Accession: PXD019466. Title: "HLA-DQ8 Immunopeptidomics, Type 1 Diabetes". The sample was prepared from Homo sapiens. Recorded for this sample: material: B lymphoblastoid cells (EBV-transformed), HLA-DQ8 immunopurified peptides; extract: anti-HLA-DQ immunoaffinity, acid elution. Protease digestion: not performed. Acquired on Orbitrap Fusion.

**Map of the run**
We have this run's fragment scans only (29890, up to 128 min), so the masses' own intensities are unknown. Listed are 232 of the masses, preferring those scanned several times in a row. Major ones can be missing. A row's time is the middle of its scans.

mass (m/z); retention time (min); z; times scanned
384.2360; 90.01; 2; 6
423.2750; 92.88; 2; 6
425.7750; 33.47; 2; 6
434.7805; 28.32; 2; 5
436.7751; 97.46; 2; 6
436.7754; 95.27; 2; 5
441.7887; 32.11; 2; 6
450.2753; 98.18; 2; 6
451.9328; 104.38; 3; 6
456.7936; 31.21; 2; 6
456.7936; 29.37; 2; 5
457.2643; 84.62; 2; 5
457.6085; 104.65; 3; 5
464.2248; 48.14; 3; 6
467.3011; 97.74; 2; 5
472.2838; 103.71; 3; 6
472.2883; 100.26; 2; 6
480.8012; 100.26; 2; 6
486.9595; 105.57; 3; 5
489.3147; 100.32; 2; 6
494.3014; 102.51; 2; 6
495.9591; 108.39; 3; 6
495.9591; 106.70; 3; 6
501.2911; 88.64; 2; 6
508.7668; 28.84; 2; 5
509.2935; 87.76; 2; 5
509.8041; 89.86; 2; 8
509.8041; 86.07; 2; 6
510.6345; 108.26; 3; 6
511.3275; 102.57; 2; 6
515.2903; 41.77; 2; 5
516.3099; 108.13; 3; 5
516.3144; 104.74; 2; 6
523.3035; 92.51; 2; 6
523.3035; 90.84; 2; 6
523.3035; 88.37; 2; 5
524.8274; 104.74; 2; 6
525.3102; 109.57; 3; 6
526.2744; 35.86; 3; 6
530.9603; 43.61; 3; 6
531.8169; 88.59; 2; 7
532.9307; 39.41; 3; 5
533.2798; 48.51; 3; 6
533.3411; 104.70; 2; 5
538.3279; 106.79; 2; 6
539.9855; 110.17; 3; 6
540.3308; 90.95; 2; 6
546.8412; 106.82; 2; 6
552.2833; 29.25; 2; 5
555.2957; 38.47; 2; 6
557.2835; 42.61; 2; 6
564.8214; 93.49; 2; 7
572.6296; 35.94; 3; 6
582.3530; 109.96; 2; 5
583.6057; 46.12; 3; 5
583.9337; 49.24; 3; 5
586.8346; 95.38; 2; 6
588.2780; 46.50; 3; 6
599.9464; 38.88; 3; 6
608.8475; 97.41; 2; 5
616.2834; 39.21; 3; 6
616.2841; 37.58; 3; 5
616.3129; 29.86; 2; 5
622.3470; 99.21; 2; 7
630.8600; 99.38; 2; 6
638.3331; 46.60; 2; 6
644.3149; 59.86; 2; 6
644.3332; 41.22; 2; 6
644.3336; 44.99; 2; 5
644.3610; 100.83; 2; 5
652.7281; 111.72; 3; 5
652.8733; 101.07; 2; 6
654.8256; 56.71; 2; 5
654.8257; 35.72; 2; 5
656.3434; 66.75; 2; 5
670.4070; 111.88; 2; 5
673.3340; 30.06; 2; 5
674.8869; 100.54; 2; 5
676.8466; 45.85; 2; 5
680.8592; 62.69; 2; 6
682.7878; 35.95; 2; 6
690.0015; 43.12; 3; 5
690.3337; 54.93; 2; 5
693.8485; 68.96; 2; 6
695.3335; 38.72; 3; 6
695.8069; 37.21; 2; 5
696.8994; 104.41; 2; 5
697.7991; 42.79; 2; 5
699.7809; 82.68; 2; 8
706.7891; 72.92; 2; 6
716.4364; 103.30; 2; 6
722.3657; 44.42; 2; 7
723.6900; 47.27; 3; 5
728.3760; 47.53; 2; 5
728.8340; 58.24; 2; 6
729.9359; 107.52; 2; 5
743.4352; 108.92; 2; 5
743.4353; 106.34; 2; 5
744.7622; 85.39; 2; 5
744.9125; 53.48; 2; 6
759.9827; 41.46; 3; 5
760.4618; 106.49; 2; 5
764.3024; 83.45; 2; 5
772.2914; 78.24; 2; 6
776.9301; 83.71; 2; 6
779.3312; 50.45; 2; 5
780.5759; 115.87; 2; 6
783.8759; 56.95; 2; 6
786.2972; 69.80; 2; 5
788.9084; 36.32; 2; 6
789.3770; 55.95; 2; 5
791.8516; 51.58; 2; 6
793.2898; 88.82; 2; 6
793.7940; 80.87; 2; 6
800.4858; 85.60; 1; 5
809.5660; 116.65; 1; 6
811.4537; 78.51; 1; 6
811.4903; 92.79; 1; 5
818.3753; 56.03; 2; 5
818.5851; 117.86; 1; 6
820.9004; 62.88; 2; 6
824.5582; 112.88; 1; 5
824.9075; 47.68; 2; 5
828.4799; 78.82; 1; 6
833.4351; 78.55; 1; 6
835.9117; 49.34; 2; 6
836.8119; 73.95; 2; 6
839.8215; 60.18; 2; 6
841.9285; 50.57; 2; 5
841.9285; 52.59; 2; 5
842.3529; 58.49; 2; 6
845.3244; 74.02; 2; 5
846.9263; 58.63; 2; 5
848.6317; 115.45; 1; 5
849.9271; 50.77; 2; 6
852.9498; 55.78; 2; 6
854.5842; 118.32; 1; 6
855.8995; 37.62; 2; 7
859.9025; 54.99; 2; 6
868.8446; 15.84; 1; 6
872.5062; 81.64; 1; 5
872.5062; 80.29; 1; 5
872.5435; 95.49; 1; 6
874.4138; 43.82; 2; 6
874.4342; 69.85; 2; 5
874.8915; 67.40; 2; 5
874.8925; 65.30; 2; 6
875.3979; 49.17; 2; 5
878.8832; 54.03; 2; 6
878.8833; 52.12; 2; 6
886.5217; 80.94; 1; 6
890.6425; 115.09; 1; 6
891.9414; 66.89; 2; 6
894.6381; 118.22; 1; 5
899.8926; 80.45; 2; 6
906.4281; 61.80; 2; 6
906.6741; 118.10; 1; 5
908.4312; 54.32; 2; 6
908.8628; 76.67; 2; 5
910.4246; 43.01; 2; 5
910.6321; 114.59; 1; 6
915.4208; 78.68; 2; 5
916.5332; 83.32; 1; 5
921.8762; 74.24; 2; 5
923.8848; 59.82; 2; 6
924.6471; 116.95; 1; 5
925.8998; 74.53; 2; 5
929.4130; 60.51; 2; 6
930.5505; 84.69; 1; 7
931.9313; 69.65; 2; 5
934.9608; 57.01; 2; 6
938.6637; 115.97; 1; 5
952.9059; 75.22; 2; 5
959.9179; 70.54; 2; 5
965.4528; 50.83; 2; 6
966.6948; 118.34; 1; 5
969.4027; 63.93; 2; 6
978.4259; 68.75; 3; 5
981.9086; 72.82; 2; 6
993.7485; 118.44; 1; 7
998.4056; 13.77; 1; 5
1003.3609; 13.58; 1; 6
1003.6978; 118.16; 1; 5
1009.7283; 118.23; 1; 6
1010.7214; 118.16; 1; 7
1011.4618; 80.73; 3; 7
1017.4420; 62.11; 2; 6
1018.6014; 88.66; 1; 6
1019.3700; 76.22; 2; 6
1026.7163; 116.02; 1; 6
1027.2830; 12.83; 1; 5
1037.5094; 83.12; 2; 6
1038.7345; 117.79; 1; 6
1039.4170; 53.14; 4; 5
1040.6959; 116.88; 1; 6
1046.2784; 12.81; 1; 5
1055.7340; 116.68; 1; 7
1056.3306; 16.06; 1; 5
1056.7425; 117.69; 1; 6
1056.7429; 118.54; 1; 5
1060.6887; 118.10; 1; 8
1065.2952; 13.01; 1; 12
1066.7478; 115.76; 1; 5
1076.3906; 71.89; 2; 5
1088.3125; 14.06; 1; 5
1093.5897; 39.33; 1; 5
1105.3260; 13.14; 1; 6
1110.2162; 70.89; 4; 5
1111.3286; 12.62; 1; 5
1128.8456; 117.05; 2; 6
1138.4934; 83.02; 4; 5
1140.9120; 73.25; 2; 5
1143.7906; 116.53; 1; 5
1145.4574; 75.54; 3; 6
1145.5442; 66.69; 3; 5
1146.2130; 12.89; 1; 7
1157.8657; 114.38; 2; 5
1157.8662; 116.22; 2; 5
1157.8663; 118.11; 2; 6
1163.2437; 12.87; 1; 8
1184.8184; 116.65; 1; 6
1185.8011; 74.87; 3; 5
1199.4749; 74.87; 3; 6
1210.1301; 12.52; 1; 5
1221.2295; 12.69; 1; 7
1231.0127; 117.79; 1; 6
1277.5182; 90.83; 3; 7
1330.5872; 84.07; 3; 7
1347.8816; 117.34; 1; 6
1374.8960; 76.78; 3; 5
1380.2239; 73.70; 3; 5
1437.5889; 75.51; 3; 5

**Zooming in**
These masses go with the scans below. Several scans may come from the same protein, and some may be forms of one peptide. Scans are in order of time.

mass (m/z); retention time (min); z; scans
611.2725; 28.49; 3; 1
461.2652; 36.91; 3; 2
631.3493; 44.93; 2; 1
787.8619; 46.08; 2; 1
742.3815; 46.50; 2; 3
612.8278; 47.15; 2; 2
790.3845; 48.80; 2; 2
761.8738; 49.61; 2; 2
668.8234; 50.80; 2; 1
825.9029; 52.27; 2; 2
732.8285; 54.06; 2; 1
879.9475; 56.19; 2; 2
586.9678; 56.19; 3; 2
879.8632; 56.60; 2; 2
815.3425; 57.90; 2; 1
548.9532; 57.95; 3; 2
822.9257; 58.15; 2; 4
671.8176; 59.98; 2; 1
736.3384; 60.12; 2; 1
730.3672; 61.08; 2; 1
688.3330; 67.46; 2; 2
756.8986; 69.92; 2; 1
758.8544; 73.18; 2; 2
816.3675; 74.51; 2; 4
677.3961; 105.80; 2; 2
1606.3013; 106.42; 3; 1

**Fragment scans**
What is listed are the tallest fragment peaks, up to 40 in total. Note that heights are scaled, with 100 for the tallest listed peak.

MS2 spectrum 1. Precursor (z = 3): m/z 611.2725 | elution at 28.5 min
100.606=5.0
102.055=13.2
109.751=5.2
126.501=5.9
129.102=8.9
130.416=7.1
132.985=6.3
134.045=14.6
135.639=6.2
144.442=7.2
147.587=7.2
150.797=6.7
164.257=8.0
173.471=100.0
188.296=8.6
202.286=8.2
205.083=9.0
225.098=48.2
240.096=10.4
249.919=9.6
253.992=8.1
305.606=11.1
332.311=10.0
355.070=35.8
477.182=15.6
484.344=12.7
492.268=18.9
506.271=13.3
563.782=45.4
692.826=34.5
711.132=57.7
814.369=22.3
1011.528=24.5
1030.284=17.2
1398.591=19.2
What it could be:
#1 SHVEM[+15.9949]KLAVDEEENAD: 0.90
From: Transferrin receptor protein 1 (TFRC, P02786)
What each peak is: E immonium (102.055), y1 (134.045), y2 (205.083), b2 (225.098), b9++ (506.271), b10++ (563.782), b12++ (692.826), b14++ (814.369), b9 (1011.528)

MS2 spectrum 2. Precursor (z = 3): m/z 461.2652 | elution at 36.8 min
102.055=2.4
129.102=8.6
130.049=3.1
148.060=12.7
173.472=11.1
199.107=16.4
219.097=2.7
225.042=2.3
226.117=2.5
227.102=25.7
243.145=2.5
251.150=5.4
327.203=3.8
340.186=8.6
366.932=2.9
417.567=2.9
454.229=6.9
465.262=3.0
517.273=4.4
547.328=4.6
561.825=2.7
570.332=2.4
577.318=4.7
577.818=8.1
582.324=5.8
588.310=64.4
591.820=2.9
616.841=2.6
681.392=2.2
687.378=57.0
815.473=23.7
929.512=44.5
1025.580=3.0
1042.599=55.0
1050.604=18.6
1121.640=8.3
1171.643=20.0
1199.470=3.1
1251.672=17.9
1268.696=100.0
What it could be:
#1 IPELNKVARAAAE: 0.99
From: Transferrin receptor protein 1 (TFRC, P02786)
What each peak is: E immonium (102.055), y1-H2O (130.049), y1 (148.060), int(PE-CO) (199.107), y2 (219.097), int(PE) (227.102), int(NK) (243.145), b3 (340.186), int(PELN) (454.229), y9++ (465.262), y5 (517.273), y11-H2O++ (577.318), int(PELNK) (582.324), y6 (588.310), int(PELNKV) (681.392), y7 (687.378), y8 (815.473), y9 (929.512), y10-NH3 (1025.580), y10 (1042.599), y11 (1171.643), y12-NH3 (1251.672), y12 (1268.696)

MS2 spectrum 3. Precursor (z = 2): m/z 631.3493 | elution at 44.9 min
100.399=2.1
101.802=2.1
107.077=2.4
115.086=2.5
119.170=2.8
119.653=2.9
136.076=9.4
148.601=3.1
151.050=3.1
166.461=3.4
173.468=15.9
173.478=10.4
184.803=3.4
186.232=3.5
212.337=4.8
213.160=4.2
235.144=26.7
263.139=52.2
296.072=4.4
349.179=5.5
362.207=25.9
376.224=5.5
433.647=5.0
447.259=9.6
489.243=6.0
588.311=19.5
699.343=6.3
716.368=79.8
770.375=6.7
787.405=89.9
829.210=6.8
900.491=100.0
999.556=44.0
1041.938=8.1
What it could be:
#1 VYVLAGAVAREN: 0.99
From: High affinity cationic amino acid transporter 1 (SLC7A1, P30825)
What each peak is: Y immonium (136.076), int(VL) (213.160), a2 (235.144), b2 (263.139), b3 (362.207), int(YVL) (376.224), int(YVLA) (447.259), y4 (489.243), y5 (588.311), y7-NH3 (699.343), y7 (716.368), y8-NH3 (770.375), y8 (787.405), y9 (900.491), y10 (999.556)

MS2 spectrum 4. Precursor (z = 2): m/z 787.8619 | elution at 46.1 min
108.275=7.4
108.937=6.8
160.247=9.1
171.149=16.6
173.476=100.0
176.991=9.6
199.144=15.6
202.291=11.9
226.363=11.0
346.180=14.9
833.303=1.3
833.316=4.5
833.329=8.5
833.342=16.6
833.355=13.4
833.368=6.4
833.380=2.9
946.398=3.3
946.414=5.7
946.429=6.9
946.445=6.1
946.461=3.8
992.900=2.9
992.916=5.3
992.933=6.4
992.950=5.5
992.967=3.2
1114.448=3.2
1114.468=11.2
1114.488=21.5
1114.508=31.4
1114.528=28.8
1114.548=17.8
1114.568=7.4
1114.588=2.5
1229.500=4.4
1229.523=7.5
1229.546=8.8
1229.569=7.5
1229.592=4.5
What it could be:
#1 VVM[+15.9949]DPALAAQYEHD: 0.90
From: GTP-binding nuclear protein Ran (RAN, P62826)
What each peak is: a2 (171.149), b2 (199.144), b3 (346.180), y7 (833.342), y8 (946.429), y10 (1114.508), y11 (1229.546)

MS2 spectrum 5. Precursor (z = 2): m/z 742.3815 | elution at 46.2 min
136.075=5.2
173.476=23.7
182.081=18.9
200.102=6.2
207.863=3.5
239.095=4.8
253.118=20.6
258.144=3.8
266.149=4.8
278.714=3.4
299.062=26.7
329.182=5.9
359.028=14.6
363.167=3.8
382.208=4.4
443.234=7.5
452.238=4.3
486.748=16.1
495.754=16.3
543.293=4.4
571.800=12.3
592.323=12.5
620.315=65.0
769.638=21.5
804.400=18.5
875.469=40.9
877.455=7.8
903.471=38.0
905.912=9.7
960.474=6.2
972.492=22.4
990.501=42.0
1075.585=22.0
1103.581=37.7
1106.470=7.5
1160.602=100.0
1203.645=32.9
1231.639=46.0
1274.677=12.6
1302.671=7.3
What it could be:
#1 TYRAQPSVSLGAAY: 0.99
From: RNA-binding protein 14 (RBM14, Q96PK6)
What each peak is: Y immonium (136.075), y1 (182.081), int(AQ) (200.102), y2 (253.118), int(SLG) (258.144), int(SLGA) (329.182), y4-H2O (363.167), b8-H2O++ (443.234), b8++ (452.238), b9-H2O++ (486.748), b9++ (495.754), b10-H2O++ (543.293), b11-H2O++ (571.800), a5 (592.323), b5 (620.315), b7 (804.400), a8 (875.469), b8 (903.471), b9-H2O (972.492), b9 (990.501), a10 (1075.585), b10 (1103.581), b11 (1160.602), a12 (1203.645), b12 (1231.639), a13 (1274.677), b13 (1302.671)

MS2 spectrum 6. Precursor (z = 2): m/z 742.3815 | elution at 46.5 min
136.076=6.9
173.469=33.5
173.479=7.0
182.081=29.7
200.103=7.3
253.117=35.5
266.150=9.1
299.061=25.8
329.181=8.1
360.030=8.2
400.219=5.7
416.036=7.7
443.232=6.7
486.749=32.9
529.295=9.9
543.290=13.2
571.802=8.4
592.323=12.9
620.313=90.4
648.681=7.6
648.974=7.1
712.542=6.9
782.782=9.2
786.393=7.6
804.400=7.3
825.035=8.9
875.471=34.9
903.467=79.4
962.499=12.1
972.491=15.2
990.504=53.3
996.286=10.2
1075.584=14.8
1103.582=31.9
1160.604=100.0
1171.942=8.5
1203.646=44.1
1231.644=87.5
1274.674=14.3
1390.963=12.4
Same precursor as scan 5 and at about the same time. Recurring here: scan 5's b7, b8, b9, b10, b11, b12, y1 and y2.
What it could be:
#1 TYRAQPSVSLGAAY: 0.99
From: RNA-binding protein 14 (RBM14, Q96PK6)
What each peak is: Y immonium (136.076), y1 (182.081), int(AQ) (200.103), y2 (253.117), int(SLGA) (329.181), b8-H2O++ (443.232), b9-H2O++ (486.749), b10-H2O++ (543.290), b11-H2O++ (571.802), a5 (592.323), b5 (620.313), b7-H2O (786.393), b7 (804.400), a8 (875.471), b8 (903.467), a9 (962.499), b9-H2O (972.491), b9 (990.504), a10 (1075.584), b10 (1103.582), b11 (1160.604), a12 (1203.646), b12 (1231.644)

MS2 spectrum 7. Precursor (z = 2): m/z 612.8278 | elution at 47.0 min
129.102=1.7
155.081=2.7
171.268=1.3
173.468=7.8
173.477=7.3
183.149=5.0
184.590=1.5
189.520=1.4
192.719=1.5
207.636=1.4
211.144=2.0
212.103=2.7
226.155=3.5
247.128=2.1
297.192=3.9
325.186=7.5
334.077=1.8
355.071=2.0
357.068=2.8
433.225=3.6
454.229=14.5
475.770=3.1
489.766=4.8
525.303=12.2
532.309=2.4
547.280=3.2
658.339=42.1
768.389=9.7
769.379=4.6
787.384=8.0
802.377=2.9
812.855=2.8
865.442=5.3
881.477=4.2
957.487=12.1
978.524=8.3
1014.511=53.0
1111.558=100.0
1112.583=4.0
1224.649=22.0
What it could be:
#1 LPGGLEPKGELD: 0.99
From: Insulin-like growth factor-binding protein 4 (IGFBP4, P22692)
What each peak is: int(PG) (155.081), a2 (183.149), b2 (211.144), int(PGG) (212.103), int(PK) (226.155), y2 (247.128), a4 (297.192), b4 (325.186), int(PGGLE) (454.229), b10++ (489.766), int(PKGEL) (525.303), y11-H2O++ (547.280), y6 (658.339), y7-H2O (769.379), y7 (787.384), y9 (957.487), b10 (978.524), y10 (1014.511), y11 (1111.558), precursor (1224.649)

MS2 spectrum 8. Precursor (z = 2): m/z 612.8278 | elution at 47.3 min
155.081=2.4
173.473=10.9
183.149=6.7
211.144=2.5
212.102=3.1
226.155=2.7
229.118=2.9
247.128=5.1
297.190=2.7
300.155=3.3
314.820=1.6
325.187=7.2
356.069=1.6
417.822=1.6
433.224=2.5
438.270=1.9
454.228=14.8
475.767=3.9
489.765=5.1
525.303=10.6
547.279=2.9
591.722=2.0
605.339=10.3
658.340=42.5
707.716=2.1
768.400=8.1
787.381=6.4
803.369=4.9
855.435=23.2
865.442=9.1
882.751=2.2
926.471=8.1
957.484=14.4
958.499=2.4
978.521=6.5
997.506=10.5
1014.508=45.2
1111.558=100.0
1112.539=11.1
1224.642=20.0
The same precursor as scan 7 and at about the same time. The peaks in common include scan 7's b10, b10++, y2, y6, y7, y9, y10 and y11.
What it could be:
#1 LPGGLEPKGELD: 0.99
From: Insulin-like growth factor-binding protein 4 (IGFBP4, P22692)
What each peak is: int(PG) (155.081), a2 (183.149), b2 (211.144), int(PGG) (212.102), int(PK) (226.155), y2-H2O (229.118), y2 (247.128), a4 (297.190), int(GLE) (300.155), b4 (325.187), b5 (438.270), int(PGGLE) (454.228), b10++ (489.765), int(PKGEL) (525.303), y11-H2O++ (547.279), y6 (658.340), y7 (787.381), y9 (957.484), b10 (978.521), y10 (1014.508), y11 (1111.558), precursor (1224.642)

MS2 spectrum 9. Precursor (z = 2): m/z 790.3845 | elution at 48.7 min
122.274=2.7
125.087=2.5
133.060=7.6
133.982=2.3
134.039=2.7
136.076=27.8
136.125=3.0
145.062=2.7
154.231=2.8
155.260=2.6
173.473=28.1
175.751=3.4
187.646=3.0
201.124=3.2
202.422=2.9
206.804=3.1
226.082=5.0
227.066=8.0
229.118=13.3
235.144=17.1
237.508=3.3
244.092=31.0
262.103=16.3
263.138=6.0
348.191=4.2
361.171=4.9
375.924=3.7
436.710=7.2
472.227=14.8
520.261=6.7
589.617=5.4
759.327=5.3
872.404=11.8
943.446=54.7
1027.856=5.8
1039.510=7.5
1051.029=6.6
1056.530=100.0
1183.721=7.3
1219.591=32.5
What it could be:
#1 GSQKDENLALYVEN: 0.99
From: Transferrin receptor protein 1 (TFRC, P02786)
What each peak is: y1 (133.060), Y immonium (136.076), b2 (145.062), int(VE-CO) (201.124), int(VE) (229.118), int(YV-CO) (235.144), y2-H2O (244.092), y2 (262.103), int(YV) (263.138), int(ALY) (348.191), y3 (361.171), b8++ (436.710), b9++ (472.227), b10-NH3++ (520.261), b7 (759.327), b8 (872.404), b9 (943.446), b10-NH3 (1039.510), b10 (1056.530), b11 (1219.591)

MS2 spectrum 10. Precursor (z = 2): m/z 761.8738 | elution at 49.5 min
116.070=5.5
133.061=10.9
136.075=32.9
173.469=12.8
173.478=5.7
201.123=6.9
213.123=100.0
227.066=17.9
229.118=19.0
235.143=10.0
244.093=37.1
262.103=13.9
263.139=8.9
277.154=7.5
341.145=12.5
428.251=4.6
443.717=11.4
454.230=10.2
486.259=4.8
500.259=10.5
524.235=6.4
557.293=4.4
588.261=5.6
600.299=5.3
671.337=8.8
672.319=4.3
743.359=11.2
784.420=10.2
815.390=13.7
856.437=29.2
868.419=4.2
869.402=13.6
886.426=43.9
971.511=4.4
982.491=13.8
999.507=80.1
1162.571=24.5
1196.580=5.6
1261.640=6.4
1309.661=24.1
Against scan 9, this peptide measures about 57.02 Da lighter. The peaks in common include scan 9's y1 and y2. Moved by the same mass, divided by the ion's charge: scan 9's b8 to 815.390 (b7 here), b9 to 886.426 (b8 here), b9++ to 443.717 (b8++ here), b10 to 999.507 (b9 here), b11 to 1162.571 (b10 here).
What it could be:
#1 SQKDENLALYVEN: 0.98
From: Transferrin receptor protein 1 (TFRC, P02786)
What each peak is: y1 (133.061), Y immonium (136.075), int(VE-CO) (201.123), int(VE) (229.118), int(YV-CO) (235.143), y2-H2O (244.093), y2 (262.103), int(YV) (263.139), int(LY) (277.154), b8++ (443.717), b9++ (500.259), y4 (524.235), b5 (588.261), b7 (815.390), b8-H2O (868.419), b8-NH3 (869.402), b8 (886.426), a9 (971.511), b9-NH3 (982.491), b9 (999.507), b10 (1162.571), b11 (1261.640)

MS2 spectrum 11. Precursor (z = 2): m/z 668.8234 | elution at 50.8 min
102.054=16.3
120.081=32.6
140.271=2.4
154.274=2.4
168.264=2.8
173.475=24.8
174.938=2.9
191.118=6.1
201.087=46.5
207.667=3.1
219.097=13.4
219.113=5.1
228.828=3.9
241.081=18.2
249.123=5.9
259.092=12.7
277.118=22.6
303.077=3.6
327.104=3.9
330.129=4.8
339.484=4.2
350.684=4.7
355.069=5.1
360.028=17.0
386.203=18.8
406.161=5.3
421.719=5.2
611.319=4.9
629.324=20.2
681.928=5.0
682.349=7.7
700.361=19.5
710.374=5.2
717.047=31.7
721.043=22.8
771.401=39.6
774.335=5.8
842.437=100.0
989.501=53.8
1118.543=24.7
What it could be:
#1 KDATNVAAAFEEA: 0.99
From: Ras-related protein Rab-9A (RAB9A, P51151)
What each peak is: E immonium (102.054), F immonium (120.081), int(AF-CO) (191.118), y2-H2O (201.087), y2 (219.097), int(AF) (219.113), int(EE-H2O) (241.081), int(FE-CO) (249.123), int(EE) (259.092), int(FE) (277.118), y3-H2O (330.129), b7++ (350.684), b8++ (386.203), int(FEE) (406.161), b9++ (421.719), b6-H2O (611.319), b6 (629.324), b7-H2O (682.349), b7 (700.361), b8 (771.401), b9 (842.437), b10 (989.501), b11 (1118.543)

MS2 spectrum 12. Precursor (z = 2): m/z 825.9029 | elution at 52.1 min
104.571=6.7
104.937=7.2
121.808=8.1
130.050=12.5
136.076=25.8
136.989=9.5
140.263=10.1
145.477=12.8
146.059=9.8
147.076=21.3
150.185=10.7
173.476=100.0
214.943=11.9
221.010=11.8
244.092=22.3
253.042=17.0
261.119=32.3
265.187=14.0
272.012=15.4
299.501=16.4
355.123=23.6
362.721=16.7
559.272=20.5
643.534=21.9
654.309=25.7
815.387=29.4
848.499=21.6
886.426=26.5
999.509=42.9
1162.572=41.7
Compared with scan 10, this peptide measures about 128.06 Da heavier. Recurring here: scan 10's b7, b8, b9 and b10. Shifted by that mass: scan 10's y1 to 261.119 (y2 here).
What it could be:
#1 SQKDENLALYVENQ: 0.90
From: Transferrin receptor protein 1 (TFRC, P02786)
What each peak is: y1-NH3 (130.050), Y immonium (136.076), y1 (147.076), y2-NH3 (244.092), y2 (261.119), b7 (815.387), b8 (886.426), b9 (999.509), b10 (1162.572)

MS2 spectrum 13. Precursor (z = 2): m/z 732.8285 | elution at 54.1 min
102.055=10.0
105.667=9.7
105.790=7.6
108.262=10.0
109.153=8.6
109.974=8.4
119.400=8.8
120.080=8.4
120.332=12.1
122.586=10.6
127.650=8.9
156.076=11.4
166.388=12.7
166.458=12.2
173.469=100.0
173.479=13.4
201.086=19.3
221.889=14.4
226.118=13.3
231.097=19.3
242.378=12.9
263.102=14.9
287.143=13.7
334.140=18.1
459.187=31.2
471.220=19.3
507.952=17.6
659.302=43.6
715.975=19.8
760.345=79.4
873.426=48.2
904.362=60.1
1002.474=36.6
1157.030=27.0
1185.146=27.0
What it could be:
#1 FDAEELTSTSVEH: 0.99
From: Dynactin subunit 2 (DCTN2, Q13561)
What each peak is: E immonium (102.055), F immonium (120.080), y1 (156.076), b2 (263.102), b3 (334.140), y4 (471.220), y6 (659.302), y7 (760.345), y8 (873.426), y9 (1002.474)

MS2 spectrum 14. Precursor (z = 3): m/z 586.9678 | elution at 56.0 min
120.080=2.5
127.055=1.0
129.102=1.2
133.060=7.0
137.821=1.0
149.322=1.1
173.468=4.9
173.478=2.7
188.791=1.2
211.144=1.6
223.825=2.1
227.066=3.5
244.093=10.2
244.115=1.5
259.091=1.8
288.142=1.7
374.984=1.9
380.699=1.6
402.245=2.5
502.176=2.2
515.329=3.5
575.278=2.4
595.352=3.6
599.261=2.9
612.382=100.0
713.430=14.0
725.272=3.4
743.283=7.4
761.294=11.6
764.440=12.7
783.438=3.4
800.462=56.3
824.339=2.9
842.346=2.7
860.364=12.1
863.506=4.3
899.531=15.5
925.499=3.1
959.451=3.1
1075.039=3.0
What it could be:
#1 DQEETTGVVSTPLIRN: 0.99
From: HLA class II histocompatibility antigen, DQ beta 1 chain (HLA-DQB1, P01920)
What each peak is: y1 (133.060), int(PL) (211.144), b2-NH3 (227.066), b2 (244.093), int(EE) (259.091), y3 (402.245), b4 (502.176), y4 (515.329), y5-NH3 (595.352), y5 (612.382), y6 (713.430), b7-H2O (743.283), b7 (761.294), y7-NH3 (783.438), y7 (800.462), b8-H2O (842.346), b8 (860.364), y8 (899.531)

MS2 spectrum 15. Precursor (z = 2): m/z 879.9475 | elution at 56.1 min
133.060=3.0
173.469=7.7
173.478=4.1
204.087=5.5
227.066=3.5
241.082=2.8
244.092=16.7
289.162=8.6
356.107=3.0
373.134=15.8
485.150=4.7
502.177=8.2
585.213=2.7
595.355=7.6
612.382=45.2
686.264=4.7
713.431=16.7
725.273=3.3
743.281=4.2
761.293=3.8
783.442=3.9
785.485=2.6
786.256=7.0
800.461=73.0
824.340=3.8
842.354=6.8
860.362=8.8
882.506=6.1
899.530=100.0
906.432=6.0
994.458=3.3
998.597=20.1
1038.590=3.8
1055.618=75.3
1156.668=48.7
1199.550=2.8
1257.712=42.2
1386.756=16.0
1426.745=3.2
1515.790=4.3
Same neutral mass as scan 14, at another charge and at about the same time. The peaks in common include that scan's b4, b7, b8, y1, y5, y6, y7 and y8.
What it could be:
#1 DQEETTGVVSTPLIRN: 0.99
From: HLA class II histocompatibility antigen, DQ beta 1 chain (HLA-DQB1, P01920)
What each peak is: y1 (133.060), b2-NH3 (227.066), b2 (244.092), y2 (289.162), b3-NH3 (356.107), b3 (373.134), b4-NH3 (485.150), b4 (502.177), b5-H2O (585.213), y5-NH3 (595.355), y5 (612.382), b6-H2O (686.264), y6 (713.431), b7-H2O (743.281), b7 (761.293), y7-NH3 (783.442), y7 (800.461), b8-H2O (842.354), b8 (860.362), y8-NH3 (882.506), y8 (899.530), y9 (998.597), y10-NH3 (1038.590), y10 (1055.618), y11 (1156.668), y12 (1257.712), y13 (1386.756), y14 (1515.790)

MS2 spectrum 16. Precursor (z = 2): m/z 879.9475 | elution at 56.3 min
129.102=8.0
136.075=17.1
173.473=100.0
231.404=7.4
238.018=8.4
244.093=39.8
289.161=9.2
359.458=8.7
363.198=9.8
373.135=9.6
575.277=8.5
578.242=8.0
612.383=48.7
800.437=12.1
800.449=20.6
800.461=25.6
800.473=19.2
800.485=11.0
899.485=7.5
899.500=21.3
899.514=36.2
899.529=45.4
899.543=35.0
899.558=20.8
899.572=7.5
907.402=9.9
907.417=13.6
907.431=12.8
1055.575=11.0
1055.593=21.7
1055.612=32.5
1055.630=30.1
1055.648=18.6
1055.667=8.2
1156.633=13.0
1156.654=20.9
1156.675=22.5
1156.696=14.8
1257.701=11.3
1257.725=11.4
Same precursor as scan 15 and at about the same time. Shared peaks include that scan's b3, y2, y5, y7, y8, y10, y11 and y12.
What it could be:
#1 DQEETTGVVSTPLIRN: 0.99
From: HLA class II histocompatibility antigen, DQ beta 1 chain (HLA-DQB1, P01920)
What each peak is: b2 (244.093), y2 (289.161), b3 (373.135), y5 (612.383), y7 (800.461), y8 (899.529), y10 (1055.630), y11 (1156.675), y12 (1257.725)

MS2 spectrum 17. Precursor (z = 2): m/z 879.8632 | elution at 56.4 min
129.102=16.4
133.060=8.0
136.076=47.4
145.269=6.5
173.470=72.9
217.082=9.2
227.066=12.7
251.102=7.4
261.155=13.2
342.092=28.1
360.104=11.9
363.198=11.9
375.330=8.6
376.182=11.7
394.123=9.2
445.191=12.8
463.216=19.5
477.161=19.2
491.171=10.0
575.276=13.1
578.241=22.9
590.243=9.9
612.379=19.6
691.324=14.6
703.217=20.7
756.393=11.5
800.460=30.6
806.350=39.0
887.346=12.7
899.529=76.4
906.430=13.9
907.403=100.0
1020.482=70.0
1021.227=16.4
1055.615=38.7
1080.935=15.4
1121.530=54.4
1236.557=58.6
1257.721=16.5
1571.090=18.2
What it could be:
#1 EDDYDTLTDIDSDKN: 0.99
From: SID1 transmembrane family member 2 (SIDT2, Q8NBJ9)
What each peak is: y1 (133.060), Y immonium (136.076), a2 (217.082), b2-H2O (227.066), y2 (261.155), b3-H2O (342.092), b3 (360.104), y3 (376.182), int(DDY) (394.123), int(TDID) (445.191), y4 (463.216), y5 (578.241), y6 (691.324), y7 (806.350), y8 (907.403), y9 (1020.482), y10 (1121.530), y11 (1236.557)

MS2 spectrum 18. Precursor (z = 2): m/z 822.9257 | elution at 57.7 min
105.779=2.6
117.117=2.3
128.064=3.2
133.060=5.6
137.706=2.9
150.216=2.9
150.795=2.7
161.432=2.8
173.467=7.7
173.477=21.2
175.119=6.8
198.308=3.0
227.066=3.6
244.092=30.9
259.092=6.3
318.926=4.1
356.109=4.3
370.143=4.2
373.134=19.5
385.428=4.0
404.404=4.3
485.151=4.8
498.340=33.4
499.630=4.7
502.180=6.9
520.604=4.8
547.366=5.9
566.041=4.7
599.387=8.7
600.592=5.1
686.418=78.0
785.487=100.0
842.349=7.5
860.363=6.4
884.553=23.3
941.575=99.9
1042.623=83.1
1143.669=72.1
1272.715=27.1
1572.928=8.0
Compared with scan 15, the neutral mass is about 114.04 Da lighter. Recurring here: scan 15's b2, b3, b4 and b8. Moved by the same mass: that scan's y2 to 175.119 (y1 here), y5 to 498.340 (y4 here), y6 to 599.387 (y5 here), y7 to 686.418 (y6 here), y8 to 785.487 (y7 here).
What it could be:
#1 DQEETTGVVSTPLIR: 0.99
From: HLA class II histocompatibility antigen, DQ beta 1 chain (HLA-DQB1, P01920)
What each peak is: y1 (175.119), b2-NH3 (227.066), b2 (244.092), int(EE) (259.092), b3-NH3 (356.109), b3 (373.134), b4-NH3 (485.151), y4 (498.340), b4 (502.180), y5 (599.387), y6 (686.418), y7 (785.487), b8-H2O (842.349), b8 (860.363), y8 (884.553), y9 (941.575), y10 (1042.623), y11 (1143.669), y12 (1272.715)

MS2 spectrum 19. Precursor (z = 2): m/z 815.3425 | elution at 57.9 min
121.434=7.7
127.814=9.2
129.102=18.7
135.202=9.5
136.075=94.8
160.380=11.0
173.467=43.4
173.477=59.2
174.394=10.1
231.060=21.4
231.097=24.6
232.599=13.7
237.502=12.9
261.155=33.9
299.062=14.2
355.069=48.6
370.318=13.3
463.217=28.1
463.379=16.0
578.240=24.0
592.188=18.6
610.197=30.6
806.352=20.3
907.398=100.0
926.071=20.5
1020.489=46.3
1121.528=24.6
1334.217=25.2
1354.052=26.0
Compared with scan 17, the neutral mass is about 129.04 Da lighter. Shared peaks include that scan's y2, y4, y5, y7, y8, y9 and y10. Moved by the same mass: scan 17's b3 to 231.060 (b2 here).
What it could be:
#1 DDYDTLTDIDSDKN: 0.99
From: SID1 transmembrane family member 2 (SIDT2, Q8NBJ9)
What each peak is: Y immonium (136.075), b2 (231.060), y2 (261.155), y4 (463.217), y5 (578.240), b5-H2O (592.188), b5 (610.197), y7 (806.352), y8 (907.398), y9 (1020.489), y10 (1121.528)

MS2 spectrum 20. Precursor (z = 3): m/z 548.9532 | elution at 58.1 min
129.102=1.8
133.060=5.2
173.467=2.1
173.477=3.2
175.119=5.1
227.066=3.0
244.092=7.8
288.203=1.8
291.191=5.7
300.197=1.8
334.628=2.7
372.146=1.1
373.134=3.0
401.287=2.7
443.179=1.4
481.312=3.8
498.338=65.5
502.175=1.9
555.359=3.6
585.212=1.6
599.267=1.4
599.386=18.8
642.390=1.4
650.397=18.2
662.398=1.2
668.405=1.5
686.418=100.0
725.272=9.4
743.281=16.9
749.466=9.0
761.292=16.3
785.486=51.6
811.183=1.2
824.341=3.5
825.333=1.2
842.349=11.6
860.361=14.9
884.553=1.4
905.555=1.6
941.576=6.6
Same neutral mass as scan 18, in a different charge state and at about the same time. Shared peaks include scan 18's b8, y1, y4, y5, y6, y7, y8 and y9.
What it could be:
#1 DQEETTGVVSTPLIR: 0.99
From: HLA class II histocompatibility antigen, DQ beta 1 chain (HLA-DQB1, P01920)
What each peak is: y1 (175.119), b2-NH3 (227.066), b2 (244.092), y2 (288.203), y5-H2O++ (291.191), y5++ (300.197), b3 (373.134), y3 (401.287), y4-NH3 (481.312), y4 (498.338), b4 (502.175), b5-H2O (585.212), y5 (599.386), y6-H2O (668.405), y6 (686.418), b7-H2O (743.281), b7 (761.292), y7 (785.486), b8-H2O (842.349), b8 (860.361), y8 (884.553), y9 (941.576)

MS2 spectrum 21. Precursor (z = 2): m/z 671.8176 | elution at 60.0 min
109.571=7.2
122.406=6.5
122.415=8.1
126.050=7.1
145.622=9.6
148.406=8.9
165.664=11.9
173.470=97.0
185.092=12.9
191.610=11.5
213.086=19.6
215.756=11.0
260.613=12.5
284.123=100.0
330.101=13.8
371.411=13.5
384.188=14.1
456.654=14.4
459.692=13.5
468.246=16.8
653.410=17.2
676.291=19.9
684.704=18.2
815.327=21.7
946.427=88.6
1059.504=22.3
What it could be:
#1 DPALAAQYEHDL: 0.98
From: GTP-binding nuclear protein Ran (RAN, P62826)
What each peak is: a2 (185.092), b2 (213.086), b3 (284.123), y3 (384.188), b5 (468.246), y5 (676.291), y8 (946.427), y9 (1059.504)

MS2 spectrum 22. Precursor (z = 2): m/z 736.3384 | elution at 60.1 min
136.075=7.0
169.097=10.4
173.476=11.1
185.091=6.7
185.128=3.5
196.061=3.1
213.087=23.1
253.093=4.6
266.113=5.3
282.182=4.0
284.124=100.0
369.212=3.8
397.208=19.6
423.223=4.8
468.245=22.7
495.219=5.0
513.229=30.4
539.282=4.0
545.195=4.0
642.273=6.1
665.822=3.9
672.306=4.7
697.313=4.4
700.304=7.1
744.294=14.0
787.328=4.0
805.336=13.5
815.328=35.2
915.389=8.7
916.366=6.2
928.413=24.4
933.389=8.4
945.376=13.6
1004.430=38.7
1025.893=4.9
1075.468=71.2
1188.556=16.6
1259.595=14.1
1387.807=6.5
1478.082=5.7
Against scan 21, the neutral mass is about 129.04 Da heavier. Shared peaks include scan 21's b2, b3 and b5. Shifted by that mass: that scan's y3 to 513.229 (y4 here), y5 to 805.336 (y6 here), y8 to 1075.468 (y9 here), y9 to 1188.556 (y10 here).
What it could be:
#1 DPALAAQYEHDLE: 0.99
From: GTP-binding nuclear protein Ran (RAN, P62826)
What each peak is: Y immonium (136.075), int(PA) (169.097), a2 (185.091), int(AL) (185.128), b2 (213.087), int(HD) (253.093), b3-H2O (266.113), int(PAL) (282.182), b3 (284.124), a4 (369.212), b4 (397.208), b5 (468.245), y4-H2O (495.219), y4 (513.229), b6 (539.282), int(YEHD) (545.195), y5 (642.273), y6-H2O (787.328), y6 (805.336), y7-H2O (915.389), y7-NH3 (916.366), y7 (933.389), y8 (1004.430), y9 (1075.468), y10 (1188.556), y11 (1259.595)

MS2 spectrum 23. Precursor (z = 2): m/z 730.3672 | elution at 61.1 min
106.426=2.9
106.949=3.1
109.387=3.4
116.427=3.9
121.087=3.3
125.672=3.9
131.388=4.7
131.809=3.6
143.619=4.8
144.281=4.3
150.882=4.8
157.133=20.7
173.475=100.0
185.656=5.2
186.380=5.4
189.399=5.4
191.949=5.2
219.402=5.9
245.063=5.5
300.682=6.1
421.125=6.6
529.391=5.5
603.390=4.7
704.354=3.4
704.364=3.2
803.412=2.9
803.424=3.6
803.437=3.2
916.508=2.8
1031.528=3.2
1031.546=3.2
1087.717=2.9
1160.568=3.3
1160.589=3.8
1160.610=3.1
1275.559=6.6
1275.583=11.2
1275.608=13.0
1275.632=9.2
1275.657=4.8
What it could be:
#1 AIDEDIVTRVAEE: 0.95
From: Torsin-1B (TOR1B, O14657)
What each peak is: a2 (157.133), y6 (704.354), y7 (803.424), y8 (916.508), y9 (1031.528), y10 (1160.589), y11 (1275.608)

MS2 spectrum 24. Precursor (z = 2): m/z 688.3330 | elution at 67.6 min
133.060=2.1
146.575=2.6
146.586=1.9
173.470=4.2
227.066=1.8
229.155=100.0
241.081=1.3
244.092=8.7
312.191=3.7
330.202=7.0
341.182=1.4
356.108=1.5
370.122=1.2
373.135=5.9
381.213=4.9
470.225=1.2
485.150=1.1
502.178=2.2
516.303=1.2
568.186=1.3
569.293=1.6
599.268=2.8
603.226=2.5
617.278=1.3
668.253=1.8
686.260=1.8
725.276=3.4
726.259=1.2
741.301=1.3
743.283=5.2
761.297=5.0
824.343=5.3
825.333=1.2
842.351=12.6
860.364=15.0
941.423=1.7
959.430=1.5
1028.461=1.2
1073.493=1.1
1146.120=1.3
Compared with scan 18, the neutral mass is about 269.19 Da lighter. Shared peaks include scan 18's b2, b3, b4 and b8. Moved by the same mass: that scan's y4 to 229.155 (y2 here), y5 to 330.202 (y3 here), y7 to 516.303 (y5 here).
What it could be:
#1 DQEETTGVVSTPL: 0.99
From: HLA class II histocompatibility antigen, DQ beta 1 chain (HLA-DQB1, P01920)
What each peak is: b2-NH3 (227.066), y2 (229.155), b2 (244.092), y3-H2O (312.191), y3 (330.202), b3-NH3 (356.108), b3 (373.135), b4-NH3 (485.150), b4 (502.178), y5 (516.303), b5 (603.226), b6-H2O (686.260), b7-H2O (743.283), b7 (761.297), b8-H2O (842.351), b8 (860.364), b9-H2O (941.423), b9 (959.430), b10-H2O (1028.461)

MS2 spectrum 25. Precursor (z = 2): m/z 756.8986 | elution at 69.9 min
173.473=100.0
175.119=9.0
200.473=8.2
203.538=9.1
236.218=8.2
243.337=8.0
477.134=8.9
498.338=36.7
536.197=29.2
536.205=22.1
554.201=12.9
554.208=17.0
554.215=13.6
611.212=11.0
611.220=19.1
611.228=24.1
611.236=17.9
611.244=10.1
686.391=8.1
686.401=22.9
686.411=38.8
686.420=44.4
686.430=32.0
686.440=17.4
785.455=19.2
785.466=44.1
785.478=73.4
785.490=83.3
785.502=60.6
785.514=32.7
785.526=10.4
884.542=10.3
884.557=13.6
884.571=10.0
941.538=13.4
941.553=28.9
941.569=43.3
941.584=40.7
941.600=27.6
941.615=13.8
Against scan 18, the neutral mass is about 132.05 Da lighter. Shared peaks include scan 18's y1, y4, y6, y7, y8 and y9.
What it could be:
#1 [-17.0265]-QEETTGVVSTPLIR: 0.90
From: HLA class II histocompatibility antigen, DQ beta 1 chain (HLA-DQB1, P01920)
What each peak is: y1 (175.119), y4 (498.338), b5-H2O (554.208), b6-H2O (611.228), y6 (686.420), y7 (785.490), y8 (884.557), y9 (941.584)

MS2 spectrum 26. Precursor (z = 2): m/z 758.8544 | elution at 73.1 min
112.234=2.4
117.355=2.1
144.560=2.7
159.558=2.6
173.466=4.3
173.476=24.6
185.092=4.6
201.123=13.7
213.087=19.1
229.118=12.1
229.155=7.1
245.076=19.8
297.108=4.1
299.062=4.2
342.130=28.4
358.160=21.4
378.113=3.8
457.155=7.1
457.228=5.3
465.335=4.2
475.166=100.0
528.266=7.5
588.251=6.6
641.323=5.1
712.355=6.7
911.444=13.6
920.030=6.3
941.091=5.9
What it could be:
#1 DLEVAQTTALPDED: 0.99
From: GTP-binding nuclear protein Ran (RAN, P62826)
What each peak is: int(PD-CO) (185.092), a2 (201.123), int(PD) (213.087), b2 (229.118), y2-H2O (245.076), int(PDE) (342.130), b3 (358.160), y3 (378.113), y4-H2O (457.155), b4 (457.228), y4 (475.166), b5 (528.266), y5 (588.251), b9-H2O (911.444)

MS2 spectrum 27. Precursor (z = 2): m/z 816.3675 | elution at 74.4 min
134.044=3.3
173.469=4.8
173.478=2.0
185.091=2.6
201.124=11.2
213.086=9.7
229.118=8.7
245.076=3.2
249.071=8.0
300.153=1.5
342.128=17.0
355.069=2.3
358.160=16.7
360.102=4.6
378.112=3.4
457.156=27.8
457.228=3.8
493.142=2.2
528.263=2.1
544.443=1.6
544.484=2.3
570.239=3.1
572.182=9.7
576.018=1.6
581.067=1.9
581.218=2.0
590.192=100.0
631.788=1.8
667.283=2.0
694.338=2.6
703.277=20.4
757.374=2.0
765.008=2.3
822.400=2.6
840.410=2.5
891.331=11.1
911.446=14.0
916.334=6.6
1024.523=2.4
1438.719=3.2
Compared with scan 26, this peptide measures about 115.03 Da heavier. Shared peaks include scan 26's b2, b3, b4 and b5. Shifted by that mass: scan 26's y3 to 493.142 (y4 here), y4 to 590.192 (y5 here), y5 to 703.277 (y6 here).
What it could be:
#1 DLEVAQTTALPDEDD: 0.99
From: GTP-binding nuclear protein Ran (RAN, P62826)
What each peak is: y1 (134.044), int(PD-CO) (185.091), a2 (201.124), int(PD) (213.086), b2 (229.118), int(DE) (245.076), y2 (249.071), int(EVA) (300.153), int(PDE) (342.128), b3 (358.160), y3-H2O (360.102), y3 (378.112), int(PDED) (457.156), b4 (457.228), y4 (493.142), b5 (528.263), y5-H2O (572.182), y5 (590.192), y6 (703.277), b7 (757.374), b8-H2O (840.410), b9-H2O (911.446), b10-H2O (1024.523)

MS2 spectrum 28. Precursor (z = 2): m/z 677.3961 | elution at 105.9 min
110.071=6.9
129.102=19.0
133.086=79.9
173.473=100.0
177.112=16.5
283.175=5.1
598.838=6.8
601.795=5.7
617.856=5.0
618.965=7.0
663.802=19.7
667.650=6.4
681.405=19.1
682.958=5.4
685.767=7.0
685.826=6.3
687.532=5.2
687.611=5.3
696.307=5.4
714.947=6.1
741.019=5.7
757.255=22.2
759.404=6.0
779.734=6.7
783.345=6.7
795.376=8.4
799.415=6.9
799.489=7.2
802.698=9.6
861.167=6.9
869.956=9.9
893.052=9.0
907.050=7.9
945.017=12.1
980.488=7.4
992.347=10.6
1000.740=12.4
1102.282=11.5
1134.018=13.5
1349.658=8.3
What it could be: none found

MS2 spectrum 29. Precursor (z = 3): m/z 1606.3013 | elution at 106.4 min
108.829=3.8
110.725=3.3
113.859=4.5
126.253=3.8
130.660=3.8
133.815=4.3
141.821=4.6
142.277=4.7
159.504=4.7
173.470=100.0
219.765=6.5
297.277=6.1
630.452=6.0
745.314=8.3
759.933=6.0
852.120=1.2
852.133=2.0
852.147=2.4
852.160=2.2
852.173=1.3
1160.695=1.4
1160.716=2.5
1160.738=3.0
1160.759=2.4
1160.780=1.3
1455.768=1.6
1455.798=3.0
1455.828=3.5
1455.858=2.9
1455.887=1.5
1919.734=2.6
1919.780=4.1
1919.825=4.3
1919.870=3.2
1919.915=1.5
What it could be: not identified

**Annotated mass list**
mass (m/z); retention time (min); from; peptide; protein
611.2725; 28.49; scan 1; SHVEM[+15.9949]KLAVDEEENAD; TFRC
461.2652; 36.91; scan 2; IPELNKVARAAAE; TFRC
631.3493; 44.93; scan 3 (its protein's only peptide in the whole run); VYVLAGAVAREN; SLC7A1 (rests on one peptide)
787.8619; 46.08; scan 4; VVM[+15.9949]DPALAAQYEHD; RAN
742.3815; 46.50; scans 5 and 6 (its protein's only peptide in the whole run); TYRAQPSVSLGAAY; RBM14 (rests on one peptide)
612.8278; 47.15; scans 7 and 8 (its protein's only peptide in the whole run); LPGGLEPKGELD; IGFBP4 (rests on one peptide)
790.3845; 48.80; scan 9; GSQKDENLALYVEN; TFRC
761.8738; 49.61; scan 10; SQKDENLALYVEN; TFRC
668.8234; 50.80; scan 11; KDATNVAAAFEEA; RAB9A
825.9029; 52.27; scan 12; SQKDENLALYVENQ; TFRC
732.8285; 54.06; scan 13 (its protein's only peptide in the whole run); FDAEELTSTSVEH; DCTN2 (rests on one peptide)
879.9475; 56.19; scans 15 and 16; DQEETTGVVSTPLIRN; HLA-DQB1
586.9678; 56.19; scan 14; DQEETTGVVSTPLIRN; HLA-DQB1
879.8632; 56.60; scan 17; EDDYDTLTDIDSDKN; SIDT2
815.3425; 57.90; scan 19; DDYDTLTDIDSDKN; SIDT2
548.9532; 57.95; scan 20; DQEETTGVVSTPLIR; HLA-DQB1
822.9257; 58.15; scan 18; DQEETTGVVSTPLIR; HLA-DQB1
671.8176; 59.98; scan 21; DPALAAQYEHDL; RAN
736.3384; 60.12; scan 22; DPALAAQYEHDLE; RAN
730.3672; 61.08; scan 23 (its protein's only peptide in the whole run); AIDEDIVTRVAEE; TOR1B (rests on one peptide)
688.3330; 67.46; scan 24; DQEETTGVVSTPL; HLA-DQB1
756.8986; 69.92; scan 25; [-17.0265]-QEETTGVVSTPLIR; HLA-DQB1
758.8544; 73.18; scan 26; DLEVAQTTALPDED; RAN
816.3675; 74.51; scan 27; DLEVAQTTALPDEDD; RAN
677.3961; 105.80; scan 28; unlabelled; -
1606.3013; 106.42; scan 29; unlabelled; -

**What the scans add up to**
- Scans 1, 2, 9, 10 and 12: 5 peptides of Transferrin receptor protein 1 (TFRC, P02786). These scans cover residues 34-49, 158-172 and 580-592 of its 760 residues.
- Scans 4, 21, 22, 26 and 27: 5 peptides of GTP-binding nuclear protein Ran (RAN, P62826). These scans cover residues 187-214 of its 216 residues.
- Scans 14, 15, 16, 18, 20, 24 and 25: 4 peptides of HLA class II histocompatibility antigen, DQ beta 1 chain (HLA-DQB1, P01920). These scans cover residues 167-182 of its 261 residues.
- Scans 17 and 19: 2 peptides of SID1 transmembrane family member 2 (SIDT2, Q8NBJ9). These scans cover residues 407-421 of its 832 residues.